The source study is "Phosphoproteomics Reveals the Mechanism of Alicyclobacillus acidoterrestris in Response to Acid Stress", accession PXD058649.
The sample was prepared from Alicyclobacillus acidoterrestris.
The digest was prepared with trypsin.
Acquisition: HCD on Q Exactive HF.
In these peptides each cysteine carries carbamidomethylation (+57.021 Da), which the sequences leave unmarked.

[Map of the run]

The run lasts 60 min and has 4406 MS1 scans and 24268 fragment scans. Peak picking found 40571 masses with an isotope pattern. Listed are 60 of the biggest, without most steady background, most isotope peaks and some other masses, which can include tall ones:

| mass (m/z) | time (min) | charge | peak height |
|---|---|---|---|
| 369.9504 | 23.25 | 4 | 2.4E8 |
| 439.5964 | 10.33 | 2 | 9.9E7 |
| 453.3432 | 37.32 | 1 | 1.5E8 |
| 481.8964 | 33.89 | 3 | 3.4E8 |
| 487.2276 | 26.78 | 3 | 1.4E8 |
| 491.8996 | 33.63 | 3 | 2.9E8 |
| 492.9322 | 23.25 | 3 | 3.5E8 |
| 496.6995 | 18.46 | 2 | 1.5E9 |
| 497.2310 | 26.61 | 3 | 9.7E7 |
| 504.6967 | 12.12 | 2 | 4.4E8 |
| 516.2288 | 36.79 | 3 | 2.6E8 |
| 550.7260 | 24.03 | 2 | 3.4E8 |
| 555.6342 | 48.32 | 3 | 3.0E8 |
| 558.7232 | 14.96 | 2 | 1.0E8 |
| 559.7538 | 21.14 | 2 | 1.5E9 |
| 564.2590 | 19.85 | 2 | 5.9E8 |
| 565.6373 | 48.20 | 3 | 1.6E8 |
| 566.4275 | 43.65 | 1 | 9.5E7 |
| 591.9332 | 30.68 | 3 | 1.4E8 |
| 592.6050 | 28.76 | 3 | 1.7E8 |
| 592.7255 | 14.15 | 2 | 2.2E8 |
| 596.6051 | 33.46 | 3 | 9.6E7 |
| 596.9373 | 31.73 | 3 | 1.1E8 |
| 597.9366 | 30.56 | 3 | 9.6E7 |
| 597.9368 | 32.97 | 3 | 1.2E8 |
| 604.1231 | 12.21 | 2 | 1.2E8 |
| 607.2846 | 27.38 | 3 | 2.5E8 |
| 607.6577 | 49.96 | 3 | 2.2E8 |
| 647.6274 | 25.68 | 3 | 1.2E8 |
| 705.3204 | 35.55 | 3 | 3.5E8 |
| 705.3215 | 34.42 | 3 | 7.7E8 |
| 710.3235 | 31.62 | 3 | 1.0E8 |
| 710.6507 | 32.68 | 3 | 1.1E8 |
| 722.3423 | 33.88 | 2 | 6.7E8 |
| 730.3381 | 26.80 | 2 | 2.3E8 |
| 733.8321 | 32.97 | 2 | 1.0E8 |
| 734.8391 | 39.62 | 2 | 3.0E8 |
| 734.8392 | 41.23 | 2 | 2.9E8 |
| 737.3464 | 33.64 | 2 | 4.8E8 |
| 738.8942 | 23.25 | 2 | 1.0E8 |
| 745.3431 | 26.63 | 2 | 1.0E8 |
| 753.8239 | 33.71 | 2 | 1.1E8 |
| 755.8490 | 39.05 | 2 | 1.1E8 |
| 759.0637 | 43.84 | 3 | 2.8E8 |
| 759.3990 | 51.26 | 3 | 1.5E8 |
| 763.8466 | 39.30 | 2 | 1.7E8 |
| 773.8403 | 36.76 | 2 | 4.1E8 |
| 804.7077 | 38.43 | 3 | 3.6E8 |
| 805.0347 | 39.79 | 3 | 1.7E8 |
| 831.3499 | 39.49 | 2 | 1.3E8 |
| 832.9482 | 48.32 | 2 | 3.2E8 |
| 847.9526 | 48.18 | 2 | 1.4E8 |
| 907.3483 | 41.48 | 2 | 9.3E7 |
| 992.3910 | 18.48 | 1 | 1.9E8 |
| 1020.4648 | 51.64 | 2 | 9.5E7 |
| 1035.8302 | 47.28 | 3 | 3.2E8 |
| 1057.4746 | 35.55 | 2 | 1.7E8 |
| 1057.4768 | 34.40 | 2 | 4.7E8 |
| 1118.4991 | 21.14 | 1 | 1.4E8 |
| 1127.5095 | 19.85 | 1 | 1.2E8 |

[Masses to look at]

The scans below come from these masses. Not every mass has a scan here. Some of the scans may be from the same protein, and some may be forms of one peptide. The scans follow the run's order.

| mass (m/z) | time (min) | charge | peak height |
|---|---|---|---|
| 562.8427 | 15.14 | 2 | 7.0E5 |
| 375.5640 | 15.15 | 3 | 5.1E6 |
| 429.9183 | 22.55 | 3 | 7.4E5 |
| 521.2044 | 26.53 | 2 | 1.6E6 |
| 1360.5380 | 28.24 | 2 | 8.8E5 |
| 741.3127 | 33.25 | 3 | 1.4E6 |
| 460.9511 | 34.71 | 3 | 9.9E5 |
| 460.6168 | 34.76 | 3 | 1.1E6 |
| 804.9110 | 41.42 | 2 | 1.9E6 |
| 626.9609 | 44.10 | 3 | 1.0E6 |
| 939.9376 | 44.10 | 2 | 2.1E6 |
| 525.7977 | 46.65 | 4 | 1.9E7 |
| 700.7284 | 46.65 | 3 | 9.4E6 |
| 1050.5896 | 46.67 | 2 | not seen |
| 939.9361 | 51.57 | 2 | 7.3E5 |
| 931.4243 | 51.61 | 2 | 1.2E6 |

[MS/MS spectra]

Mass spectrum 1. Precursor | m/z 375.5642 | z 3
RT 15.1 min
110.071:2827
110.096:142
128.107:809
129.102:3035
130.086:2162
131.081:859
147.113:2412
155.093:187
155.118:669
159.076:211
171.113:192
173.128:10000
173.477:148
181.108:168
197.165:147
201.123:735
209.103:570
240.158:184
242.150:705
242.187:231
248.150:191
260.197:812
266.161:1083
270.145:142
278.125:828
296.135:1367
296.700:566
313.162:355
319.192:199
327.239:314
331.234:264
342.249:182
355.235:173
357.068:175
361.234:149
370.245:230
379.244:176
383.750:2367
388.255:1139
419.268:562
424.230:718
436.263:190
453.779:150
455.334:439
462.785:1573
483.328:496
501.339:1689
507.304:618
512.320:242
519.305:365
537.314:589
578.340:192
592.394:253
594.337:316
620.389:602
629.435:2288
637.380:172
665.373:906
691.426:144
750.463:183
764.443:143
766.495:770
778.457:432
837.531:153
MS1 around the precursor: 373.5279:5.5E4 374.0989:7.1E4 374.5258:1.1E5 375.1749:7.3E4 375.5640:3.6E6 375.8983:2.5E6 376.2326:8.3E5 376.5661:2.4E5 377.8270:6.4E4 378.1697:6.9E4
Assignment: TVSAHKIGALK
Probability: 99%
Protein: cysteine desulfurase (K1I37_09000, T0BT78)
Identified fragments: 147.113 y1 | 260.197 y2 | 331.234 y3 | 388.255 y4 | 501.339 y5 | 629.435 y6 | 766.495 y7 | 383.750 y7^2 | 837.531 y8 | 419.268 y8^2 | 462.785 y9^2 | 512.320 y10^2 | 201.123 b2 | 129.102 y1-18 | 130.086 y1-17 | 242.187 y2-18 | 370.245 y4-18 | 453.779 y9-18^2 | 270.145 b3-18 | 173.128 a2 | 131.081 int(SA-28) | 159.076 int(SA) | 171.113 int(IG) | 181.108 int(AH-28) | 209.103 int(AH) | 242.150 int(IGA) | 266.161 int(HK) | 278.125 int(SAH-18) | 296.135 int(SAH) | 355.235 int(IGAL) | 379.244 int(HKI) | 424.230 int(SAHK) | 436.263 int(HKIG) | 110.071 H immonium

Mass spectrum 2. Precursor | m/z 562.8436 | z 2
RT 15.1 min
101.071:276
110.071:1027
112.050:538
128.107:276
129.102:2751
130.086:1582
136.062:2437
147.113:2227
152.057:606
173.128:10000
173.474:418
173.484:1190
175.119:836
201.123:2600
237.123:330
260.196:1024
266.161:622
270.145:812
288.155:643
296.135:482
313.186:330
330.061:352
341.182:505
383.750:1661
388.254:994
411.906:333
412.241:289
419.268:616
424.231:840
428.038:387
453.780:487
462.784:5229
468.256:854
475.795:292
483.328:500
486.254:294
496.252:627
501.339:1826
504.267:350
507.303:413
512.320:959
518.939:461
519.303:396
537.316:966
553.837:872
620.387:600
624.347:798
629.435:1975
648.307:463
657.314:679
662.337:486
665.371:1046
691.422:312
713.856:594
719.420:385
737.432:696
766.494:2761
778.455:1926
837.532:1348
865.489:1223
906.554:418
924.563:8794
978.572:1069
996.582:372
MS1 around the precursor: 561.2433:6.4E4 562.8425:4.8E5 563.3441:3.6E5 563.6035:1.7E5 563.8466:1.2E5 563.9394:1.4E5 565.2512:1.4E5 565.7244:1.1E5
The same neutral mass as scan 1, in a different charge state and at about the same time. Recurring here: that scan's y5, y6, y7, y7^2, y8, y8^2, y9^2 and y10^2.
Assignment: TVSAHKIGALK
Probability: 99%
Protein: cysteine desulfurase (K1I37_09000, T0BT78)
Identified fragments: 147.113 y1 | 260.196 y2 | 388.254 y4 | 501.339 y5 | 629.435 y6 | 766.494 y7 | 383.750 y7^2 | 837.532 y8 | 419.268 y8^2 | 924.563 y9 | 462.784 y9^2 | 512.320 y10^2 | 201.123 b2 | 288.155 b3 | 496.252 b5 | 624.347 b6 | 737.432 b7 | 865.489 b9 | 978.572 b10 | 129.102 y1-18 | 130.086 y1-17 | 906.554 y9-18 | 453.780 y9-18^2 | 270.145 b3-18 | 341.182 b4-18 | 719.420 b7-18 | 173.128 a2 | 468.256 a5 | 553.837 prec-18^2 | 266.161 int(HK) | 296.135 int(SAH) | 424.231 int(SAHK) | 110.071 H immonium

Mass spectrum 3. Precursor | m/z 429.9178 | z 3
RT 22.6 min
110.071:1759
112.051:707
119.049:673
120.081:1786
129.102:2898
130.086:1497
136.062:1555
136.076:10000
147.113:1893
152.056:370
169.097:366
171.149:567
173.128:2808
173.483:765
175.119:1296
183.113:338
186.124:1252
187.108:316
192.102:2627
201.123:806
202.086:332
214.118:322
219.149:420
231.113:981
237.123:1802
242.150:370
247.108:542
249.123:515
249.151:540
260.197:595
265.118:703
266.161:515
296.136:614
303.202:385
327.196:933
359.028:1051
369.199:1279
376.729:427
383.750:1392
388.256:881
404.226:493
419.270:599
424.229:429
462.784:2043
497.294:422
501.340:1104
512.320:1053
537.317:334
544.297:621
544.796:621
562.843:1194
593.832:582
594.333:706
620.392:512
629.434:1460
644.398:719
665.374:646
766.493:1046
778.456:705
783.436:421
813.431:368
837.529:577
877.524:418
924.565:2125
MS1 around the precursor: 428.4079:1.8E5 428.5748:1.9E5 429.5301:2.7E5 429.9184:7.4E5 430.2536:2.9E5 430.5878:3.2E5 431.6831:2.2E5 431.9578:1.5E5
Compared with scan 2, the neutral mass is about 163.06 Da heavier. Recurring here: that scan's y6, y7, y7^2, y8, y8^2, y9, y9^2 and y10^2.
Assignment: YTVSAHKIGALK
Probability: 99%
Protein: cysteine desulfurase (K1I37_09000, T0BT78)
Identified fragments: 147.113 y1 | 260.197 y2 | 388.256 y4 | 501.340 y5 | 629.434 y6 | 766.493 y7 | 383.750 y7^2 | 837.529 y8 | 419.270 y8^2 | 924.565 y9 | 462.784 y9^2 | 512.320 y10^2 | 562.843 y11^2 | 265.118 b2 | 129.102 y1-18 | 130.086 y1-17 | 247.108 b2-18 | 237.123 a2 | 169.097 int(VS-18) | 173.128 int(TV-28) | 183.113 int(TV-18) | 187.108 int(VS) | 201.123 int(TV) | 242.150 int(IGA) | 266.161 int(HK) | 296.136 int(SAH) | 424.229 int(SAHK) | 110.071 H immonium | 136.076 Y immonium

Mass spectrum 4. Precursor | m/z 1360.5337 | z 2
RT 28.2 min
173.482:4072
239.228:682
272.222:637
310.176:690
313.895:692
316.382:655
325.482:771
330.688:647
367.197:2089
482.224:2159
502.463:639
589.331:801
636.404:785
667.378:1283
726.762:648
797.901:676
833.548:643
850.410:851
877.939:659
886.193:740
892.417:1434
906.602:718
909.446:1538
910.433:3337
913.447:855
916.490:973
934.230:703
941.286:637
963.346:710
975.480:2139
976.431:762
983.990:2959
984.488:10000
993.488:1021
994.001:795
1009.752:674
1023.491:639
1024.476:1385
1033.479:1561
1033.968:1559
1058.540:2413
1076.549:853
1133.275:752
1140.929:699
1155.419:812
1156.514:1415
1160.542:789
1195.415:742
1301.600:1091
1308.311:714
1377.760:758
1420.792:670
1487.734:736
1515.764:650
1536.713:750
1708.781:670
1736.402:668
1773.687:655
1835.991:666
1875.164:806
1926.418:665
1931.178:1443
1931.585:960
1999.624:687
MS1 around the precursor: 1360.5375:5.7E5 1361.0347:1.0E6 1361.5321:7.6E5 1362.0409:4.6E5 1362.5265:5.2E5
Assignment: no confident match

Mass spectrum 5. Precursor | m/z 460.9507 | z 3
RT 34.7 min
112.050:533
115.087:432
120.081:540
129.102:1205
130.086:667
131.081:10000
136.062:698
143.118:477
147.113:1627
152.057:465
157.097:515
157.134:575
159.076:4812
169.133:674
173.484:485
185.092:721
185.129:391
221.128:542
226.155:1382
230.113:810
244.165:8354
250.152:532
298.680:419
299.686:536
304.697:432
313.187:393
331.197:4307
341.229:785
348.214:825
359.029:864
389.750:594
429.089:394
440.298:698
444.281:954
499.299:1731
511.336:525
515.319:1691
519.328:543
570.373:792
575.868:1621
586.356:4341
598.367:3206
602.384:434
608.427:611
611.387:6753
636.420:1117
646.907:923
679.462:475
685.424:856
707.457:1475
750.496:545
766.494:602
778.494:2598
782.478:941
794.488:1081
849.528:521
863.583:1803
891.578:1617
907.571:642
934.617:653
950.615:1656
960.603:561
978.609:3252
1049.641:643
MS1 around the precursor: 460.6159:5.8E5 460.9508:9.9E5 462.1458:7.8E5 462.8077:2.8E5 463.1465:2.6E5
Assignment: SAAIRVPVAAISPK with an M+1 precursor
Probability: 99%
Protein: Glutamine synthetase (glnA, A0A9E7D1I5)
Identified fragments: 147.113 y1 | 244.165 y2 | 331.197 y3 | 444.281 y4 | 515.319 y5 | 586.356 y6 | 685.424 y7 | 782.478 y8 | 519.328 y10^2 | 575.868 y11^2 | 611.387 y12^2 | 646.907 y13^2 | 159.076 b2 | 230.113 b3 | 499.299 b5 | 250.152 b5^2 | 598.367 b6 | 299.686 b6^2 | 348.214 b7^2 | 794.488 b8 | 1049.641 b11 | 129.102 y1-18 | 130.086 y1-17 | 226.155 y2-18 | 313.187 y3-18 | 157.097 y3-18^2 | 602.384 y12-18^2 | 131.081 a2 | 570.373 a6 | 766.494 a8 | 157.134 int(AI-28) | 185.092 int(SP) | 185.129 int(AI) | 341.229 int(AIR) | 440.298 int(AIRV)

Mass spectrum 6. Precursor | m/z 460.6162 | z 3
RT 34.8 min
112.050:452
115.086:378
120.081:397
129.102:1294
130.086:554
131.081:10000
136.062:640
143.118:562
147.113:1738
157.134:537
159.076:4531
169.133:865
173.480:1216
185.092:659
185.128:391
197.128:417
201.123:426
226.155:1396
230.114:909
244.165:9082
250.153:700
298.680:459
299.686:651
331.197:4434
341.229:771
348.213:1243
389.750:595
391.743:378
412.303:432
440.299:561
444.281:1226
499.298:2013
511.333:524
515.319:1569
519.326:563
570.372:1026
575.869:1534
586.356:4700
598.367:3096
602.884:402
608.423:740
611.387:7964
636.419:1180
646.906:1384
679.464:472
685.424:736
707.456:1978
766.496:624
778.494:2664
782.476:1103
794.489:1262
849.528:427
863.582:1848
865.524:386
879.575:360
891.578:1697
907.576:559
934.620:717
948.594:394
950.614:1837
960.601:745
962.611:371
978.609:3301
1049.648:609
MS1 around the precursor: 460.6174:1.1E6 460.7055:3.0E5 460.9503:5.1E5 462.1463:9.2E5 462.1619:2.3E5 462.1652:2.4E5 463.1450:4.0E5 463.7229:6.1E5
Assignment: SAAIRVPVAAISPK
Probability: 99%
Protein: Glutamine synthetase (glnA, A0A9E7D1I5)
Identified fragments: 147.113 y1 | 244.165 y2 | 331.197 y3 | 444.281 y4 | 515.319 y5 | 586.356 y6 | 685.424 y7 | 782.476 y8 | 391.743 y8^2 | 519.326 y10^2 | 575.869 y11^2 | 611.387 y12^2 | 646.906 y13^2 | 159.076 b2 | 230.114 b3 | 499.298 b5 | 250.153 b5^2 | 598.367 b6 | 299.686 b6^2 | 348.213 b7^2 | 794.489 b8 | 865.524 b9 | 1049.648 b11 | 129.102 y1-18 | 130.086 y1-17 | 226.155 y2-18 | 131.081 a2 | 570.372 a6 | 766.496 a8 | 157.134 int(AI-28) | 169.133 int(VP-28) | 185.092 int(SP) | 185.128 int(AI) | 197.128 int(VP) | 201.123 int(IS) | 341.229 int(AIR) | 440.299 int(AIRV)

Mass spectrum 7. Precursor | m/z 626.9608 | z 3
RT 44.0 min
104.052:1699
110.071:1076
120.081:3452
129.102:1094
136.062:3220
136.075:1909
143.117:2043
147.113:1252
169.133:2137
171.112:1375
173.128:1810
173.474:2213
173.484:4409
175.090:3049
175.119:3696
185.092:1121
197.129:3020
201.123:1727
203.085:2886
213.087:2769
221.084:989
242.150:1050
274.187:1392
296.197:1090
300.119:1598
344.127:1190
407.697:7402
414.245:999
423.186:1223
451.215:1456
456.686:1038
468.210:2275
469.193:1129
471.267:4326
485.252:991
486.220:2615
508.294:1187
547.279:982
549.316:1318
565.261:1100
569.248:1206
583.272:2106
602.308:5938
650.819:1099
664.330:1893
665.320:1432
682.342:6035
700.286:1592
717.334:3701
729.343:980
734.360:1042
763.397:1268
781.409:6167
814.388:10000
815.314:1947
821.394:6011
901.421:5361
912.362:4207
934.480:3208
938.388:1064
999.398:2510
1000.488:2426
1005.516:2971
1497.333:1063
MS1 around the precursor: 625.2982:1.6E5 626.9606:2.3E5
Assignment: QLEDPVVVSPDMGGVT[Phospho]R
Probability: 98%
Protein: Ribose-phosphate pyrophosphokinase (prs, T0DUM5)
Identified fragments: 175.119 y1 | 569.248 y5 | 700.286 y6 | 815.314 y7 | 912.362 y8 | 456.686 y8^2 | 999.398 y9 | 242.150 b2 | 486.220 b4 | 583.272 b5 | 682.342 b6 | 781.409 b7 | 414.245 y4-98 | 471.267 y5-98 | 602.308 y6-98 | 717.334 y7-98 | 814.388 y8-98 | 407.697 y8-98^2 | 901.421 y9-98 | 451.215 y9-98^2 | 1000.488 y10-98 | 468.210 b4-18 | 469.193 b4-17 | 565.261 b5-18 | 664.330 b6-18 | 665.320 b6-17 | 763.397 b7-18 | 169.133 int(PV-28) | 185.092 int(SP) | 197.129 int(PV) | 213.087 int(DP) | 296.197 int(PVV) | 300.119 int(SPD) | 344.127 int(PDM) | 104.052 M immonium

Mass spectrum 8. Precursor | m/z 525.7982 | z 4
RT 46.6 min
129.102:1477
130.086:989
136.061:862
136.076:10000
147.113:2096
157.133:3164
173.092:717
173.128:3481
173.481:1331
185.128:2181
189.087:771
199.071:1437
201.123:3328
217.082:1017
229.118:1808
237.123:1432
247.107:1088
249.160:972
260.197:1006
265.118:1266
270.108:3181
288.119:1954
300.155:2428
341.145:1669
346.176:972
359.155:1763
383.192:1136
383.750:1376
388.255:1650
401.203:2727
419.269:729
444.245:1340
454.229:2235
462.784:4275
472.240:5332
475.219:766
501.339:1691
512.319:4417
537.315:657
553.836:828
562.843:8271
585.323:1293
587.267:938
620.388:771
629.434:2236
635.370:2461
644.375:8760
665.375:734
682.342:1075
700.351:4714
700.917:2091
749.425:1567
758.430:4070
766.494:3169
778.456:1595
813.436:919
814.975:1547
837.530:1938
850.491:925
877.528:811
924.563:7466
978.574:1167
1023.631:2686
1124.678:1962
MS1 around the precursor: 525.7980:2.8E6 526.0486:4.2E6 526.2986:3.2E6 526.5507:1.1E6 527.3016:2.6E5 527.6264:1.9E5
Compared with scan 3, the neutral mass is about 812.43 Da heavier. The peaks in common include scan 3's y7, y7^2, y8, y8^2, y9, y9^2, y10^2 and y11^2.
Assignment: LADTAIDLYTVSAHKIGALK
Probability: 99%
Protein: cysteine desulfurase (K1I37_09000, T0BT78)
Identified fragments: 147.113 y1 | 260.197 y2 | 388.255 y4 | 501.339 y5 | 629.434 y6 | 766.494 y7 | 383.750 y7^2 | 837.530 y8 | 419.269 y8^2 | 924.563 y9 | 462.784 y9^2 | 1023.631 y10 | 512.319 y10^2 | 1124.678 y11 | 562.843 y11^2 | 644.375 y12^2 | 700.917 y13^2 | 758.430 y14^2 | 814.975 y15^2 | 850.491 y16^2 | 185.128 b2 | 300.155 b3 | 401.203 b4 | 472.240 b5 | 585.323 b6 | 700.351 b7 | 813.436 b8 | 129.102 y1-18 | 130.086 y1-17 | 553.836 y11-18^2 | 635.370 y12-18^2 | 749.425 y14-18^2 | 383.192 b4-18 | 454.229 b5-18 | 682.342 b7-18 | 157.133 a2 | 444.245 a5 | 173.092 int(TA) | 173.128 int(TV-28) | 189.087 int(DT-28) | 199.071 int(DT-18) | 201.123 int(TV) | 217.082 int(DT) | 229.118 int(ID) | 237.123 int(YT-28) | 247.107 int(YT-18) | 265.118 int(YT) | 270.108 int(ADT-18) | 288.119 int(ADT) | 359.155 int(ADTA) | 136.076 Y immonium

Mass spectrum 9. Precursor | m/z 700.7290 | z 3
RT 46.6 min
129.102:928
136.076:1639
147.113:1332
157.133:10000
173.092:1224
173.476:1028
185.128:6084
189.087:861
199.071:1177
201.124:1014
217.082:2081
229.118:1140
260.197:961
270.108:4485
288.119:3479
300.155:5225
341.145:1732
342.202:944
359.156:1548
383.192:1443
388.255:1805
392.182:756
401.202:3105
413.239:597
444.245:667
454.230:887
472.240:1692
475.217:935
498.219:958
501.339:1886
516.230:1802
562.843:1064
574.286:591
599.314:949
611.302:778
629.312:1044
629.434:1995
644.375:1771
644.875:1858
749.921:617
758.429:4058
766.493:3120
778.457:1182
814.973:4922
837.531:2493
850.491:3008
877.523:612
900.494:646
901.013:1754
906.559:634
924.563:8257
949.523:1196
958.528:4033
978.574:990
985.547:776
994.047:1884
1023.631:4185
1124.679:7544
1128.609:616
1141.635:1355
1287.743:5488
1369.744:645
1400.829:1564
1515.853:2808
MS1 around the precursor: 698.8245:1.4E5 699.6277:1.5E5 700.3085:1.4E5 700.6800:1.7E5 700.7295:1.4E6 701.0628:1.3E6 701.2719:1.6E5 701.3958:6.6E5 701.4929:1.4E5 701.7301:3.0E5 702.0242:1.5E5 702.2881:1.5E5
Same neutral mass as scan 8, at another charge and at about the same time. Recurring here: scan 8's y9, y10, y11, y11^2, y12^2, y14^2, y15^2 and y16^2.
Assignment: LADTAIDLYTVSAHKIGALK
Probability: 99%
Protein: cysteine desulfurase (K1I37_09000, T0BT78)
Identified fragments: 147.113 y1 | 260.197 y2 | 388.255 y4 | 501.339 y5 | 629.434 y6 | 766.493 y7 | 837.531 y8 | 924.563 y9 | 1023.631 y10 | 1124.679 y11 | 562.843 y11^2 | 1287.743 y12 | 644.375 y12^2 | 1400.829 y13 | 1515.853 y14 | 758.429 y14^2 | 814.973 y15^2 | 850.491 y16^2 | 901.013 y17^2 | 958.528 y18^2 | 994.047 y19^2 | 185.128 b2 | 300.155 b3 | 401.202 b4 | 472.240 b5 | 129.102 y1-18 | 906.559 y9-18 | 749.921 y14-17^2 | 949.523 y18-18^2 | 383.192 b4-18 | 454.230 b5-18 | 157.133 a2 | 444.245 a5 | 173.092 int(TA) | 189.087 int(DT-28) | 199.071 int(DT-18) | 201.124 int(TV) | 217.082 int(DT) | 229.118 int(ID) | 270.108 int(ADT-18) | 288.119 int(ADT) | 342.202 int(IDL) | 359.156 int(ADTA) | 392.182 int(DLY) | 413.239 int(AIDL) | 136.076 Y immonium | 644.875 y12^2 M+1

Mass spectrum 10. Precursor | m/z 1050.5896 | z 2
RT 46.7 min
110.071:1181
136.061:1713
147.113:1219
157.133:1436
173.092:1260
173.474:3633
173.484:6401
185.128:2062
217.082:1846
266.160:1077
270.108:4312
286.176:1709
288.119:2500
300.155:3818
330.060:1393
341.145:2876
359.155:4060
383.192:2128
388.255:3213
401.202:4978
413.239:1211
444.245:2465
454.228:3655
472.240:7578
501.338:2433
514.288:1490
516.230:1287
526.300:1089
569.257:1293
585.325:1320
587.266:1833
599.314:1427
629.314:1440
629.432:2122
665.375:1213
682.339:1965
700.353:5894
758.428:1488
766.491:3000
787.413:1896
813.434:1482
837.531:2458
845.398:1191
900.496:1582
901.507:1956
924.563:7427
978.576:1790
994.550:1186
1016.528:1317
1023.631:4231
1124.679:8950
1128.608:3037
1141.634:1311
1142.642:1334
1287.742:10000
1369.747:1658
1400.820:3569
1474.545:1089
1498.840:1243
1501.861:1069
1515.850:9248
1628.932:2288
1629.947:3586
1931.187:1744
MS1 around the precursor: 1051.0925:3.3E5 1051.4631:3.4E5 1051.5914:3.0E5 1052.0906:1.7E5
The same neutral mass as scan 9, at another charge and at about the same time. The peaks in common include that scan's y8, y9, y10, y11, y12, y13, y14 and y14^2.
Assignment: LADTAIDLYTVSAHKIGALK
Probability: 99%
Protein: cysteine desulfurase (K1I37_09000, T0BT78)
Identified fragments: 147.113 y1 | 388.255 y4 | 501.338 y5 | 629.432 y6 | 766.491 y7 | 837.531 y8 | 924.563 y9 | 1023.631 y10 | 1124.679 y11 | 1287.742 y12 | 1400.820 y13 | 1515.850 y14 | 758.428 y14^2 | 1628.932 y15 | 185.128 b2 | 300.155 b3 | 401.202 b4 | 472.240 b5 | 585.325 b6 | 700.353 b7 | 813.434 b8 | 1498.840 y14-17 | 383.192 b4-18 | 454.228 b5-18 | 682.339 b7-18 | 157.133 a2 | 444.245 a5 | 173.092 int(TA) | 217.082 int(DT) | 266.160 int(HK) | 270.108 int(ADT-18) | 286.176 int(TAI) | 288.119 int(ADT) | 359.155 int(ADTA) | 413.239 int(AIDL) | 110.071 H immonium | 1629.947 y15 M+1

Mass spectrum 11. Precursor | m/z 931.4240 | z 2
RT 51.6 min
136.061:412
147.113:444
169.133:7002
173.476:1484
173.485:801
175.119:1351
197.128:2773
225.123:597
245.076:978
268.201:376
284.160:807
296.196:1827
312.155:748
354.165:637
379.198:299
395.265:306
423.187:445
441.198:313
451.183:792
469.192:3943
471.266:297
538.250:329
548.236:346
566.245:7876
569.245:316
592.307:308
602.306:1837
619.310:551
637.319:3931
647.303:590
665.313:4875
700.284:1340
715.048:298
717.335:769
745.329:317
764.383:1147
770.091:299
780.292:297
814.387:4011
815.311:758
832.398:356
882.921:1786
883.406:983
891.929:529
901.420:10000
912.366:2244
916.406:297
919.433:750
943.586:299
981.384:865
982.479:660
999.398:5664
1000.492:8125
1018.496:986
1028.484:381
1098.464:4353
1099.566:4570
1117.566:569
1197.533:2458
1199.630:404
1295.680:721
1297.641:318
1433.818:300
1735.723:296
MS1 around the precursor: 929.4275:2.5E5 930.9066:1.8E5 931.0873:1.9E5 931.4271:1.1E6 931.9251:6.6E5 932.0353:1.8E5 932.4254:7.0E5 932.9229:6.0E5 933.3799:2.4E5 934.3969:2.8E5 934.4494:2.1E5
Relative to scan 7, this peptide measures about 17.03 Da lighter. The peaks in common include scan 7's y1, y5, y6, y7, y8 and y9. Shifted by that mass: that scan's b2 to 225.123, b4 to 469.192, b5 to 566.245, b6 to 665.313, b7 to 764.383.
Assignment: [Gln->pyro-Glu]-QLEDPVVVSPDMGGVT[Phospho]R
Probability: 99%
Protein: Ribose-phosphate pyrophosphokinase (prs, T0DUM5)
Identified fragments: 175.119 y1 | 569.245 y5 | 700.284 y6 | 815.311 y7 | 912.366 y8 | 999.398 y9 | 1098.464 y10 | 1197.533 y11 | 225.123 b2 | 354.165 b3 | 469.192 b4 | 566.245 b5 | 665.313 b6 | 764.383 b7 | 471.266 y5-98 | 602.306 y6-98 | 717.335 y7-98 | 814.387 y8-98 | 901.420 y9-98 | 981.384 y9-18 | 1000.492 y10-98 | 1099.566 y11-98 | 1295.680 y13-98 | 451.183 b4-18 | 548.236 b5-18 | 647.303 b6-18 | 197.128 a2 | 441.198 a4 | 538.250 a5 | 637.319 a6 | 245.076 int(ED) | 284.160 int(VSP) | 296.196 int(PVV) | 312.155 int(DPV) | 395.265 int(PVVV)

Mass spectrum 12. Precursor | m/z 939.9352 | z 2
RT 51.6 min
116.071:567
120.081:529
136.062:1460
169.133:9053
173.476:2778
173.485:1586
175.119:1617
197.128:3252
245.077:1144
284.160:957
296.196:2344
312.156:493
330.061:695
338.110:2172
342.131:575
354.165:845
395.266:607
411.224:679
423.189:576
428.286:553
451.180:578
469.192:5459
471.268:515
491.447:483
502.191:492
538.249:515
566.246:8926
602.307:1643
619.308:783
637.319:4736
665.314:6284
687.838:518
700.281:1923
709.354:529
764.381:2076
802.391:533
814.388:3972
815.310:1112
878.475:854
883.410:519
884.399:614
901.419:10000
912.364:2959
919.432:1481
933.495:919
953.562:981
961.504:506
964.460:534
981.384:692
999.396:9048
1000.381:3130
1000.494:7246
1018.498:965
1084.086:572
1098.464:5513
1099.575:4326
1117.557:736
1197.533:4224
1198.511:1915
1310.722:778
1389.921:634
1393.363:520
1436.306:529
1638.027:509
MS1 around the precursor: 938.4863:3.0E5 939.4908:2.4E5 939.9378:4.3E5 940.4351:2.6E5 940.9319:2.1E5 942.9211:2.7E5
The same neutral mass as scan 7, in a different charge state, but 8 min later. The peaks in common include that scan's y1, y6, y7, y8 and y9.
Assignment: QLEDPVVVSPDMGGVT[Phospho]R
Probability: 99%
Protein: Ribose-phosphate pyrophosphokinase (prs, T0DUM5)
Identified fragments: 175.119 y1 | 700.281 y6 | 815.310 y7 | 912.364 y8 | 999.396 y9 | 1098.464 y10 | 1197.533 y11 | 471.268 y5-98 | 602.307 y6-98 | 814.388 y8-98 | 901.419 y9-98 | 981.384 y9-18 | 1000.494 y10-98 | 354.165 b3-17 | 469.192 b4-17 | 566.246 b5-17 | 665.314 b6-17 | 764.381 b7-17 | 169.133 int(PV-28) | 197.128 int(PV) | 245.077 int(ED) | 284.160 int(VSP) | 296.196 int(PVV) | 312.156 int(DPV) | 338.110 int(GVT[Phospho]) | 342.131 int(EDP) | 395.266 int(PVVV) | 411.224 int(DPVV)

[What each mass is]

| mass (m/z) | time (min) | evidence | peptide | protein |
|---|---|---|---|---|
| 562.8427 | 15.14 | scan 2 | TVSAHKIGALK | cysteine desulfurase (T0BT78) |
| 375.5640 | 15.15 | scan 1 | TVSAHKIGALK | cysteine desulfurase (T0BT78) |
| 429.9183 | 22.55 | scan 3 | YTVSAHKIGALK | cysteine desulfurase (T0BT78) |
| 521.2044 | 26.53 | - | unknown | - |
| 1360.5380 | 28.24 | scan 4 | unknown | - |
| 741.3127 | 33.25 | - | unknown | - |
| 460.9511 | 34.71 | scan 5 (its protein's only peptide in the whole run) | SAAIRVPVAAISPK with an M+1 precursor | glnA (rests on one peptide) |
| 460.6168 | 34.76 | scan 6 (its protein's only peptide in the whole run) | SAAIRVPVAAISPK | glnA (rests on one peptide) |
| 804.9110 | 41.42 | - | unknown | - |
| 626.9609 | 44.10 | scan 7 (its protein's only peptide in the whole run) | QLEDPVVVSPDMGGVT[Phospho]R | prs (rests on one peptide) |
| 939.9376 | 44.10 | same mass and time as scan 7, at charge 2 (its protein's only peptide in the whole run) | QLEDPVVVSPDMGGVT[Phospho]R | prs (rests on one peptide) |
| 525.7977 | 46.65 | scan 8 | LADTAIDLYTVSAHKIGALK | cysteine desulfurase (T0BT78) |
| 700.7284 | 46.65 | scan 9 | LADTAIDLYTVSAHKIGALK | cysteine desulfurase (T0BT78) |
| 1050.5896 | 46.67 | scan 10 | LADTAIDLYTVSAHKIGALK | cysteine desulfurase (T0BT78) |
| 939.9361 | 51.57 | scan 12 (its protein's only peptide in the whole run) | QLEDPVVVSPDMGGVT[Phospho]R | prs (rests on one peptide) |
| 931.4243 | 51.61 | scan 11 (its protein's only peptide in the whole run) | [Gln->pyro-Glu]-QLEDPVVVSPDMGGVT[Phospho]R | prs (rests on one peptide) |

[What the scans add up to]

- Scans 1, 2, 3, 8, 9 and 10: 3 peptides of cysteine desulfurase (K1I37_09000, T0BT78). These scans cover residues 190-209 of its 384 residues.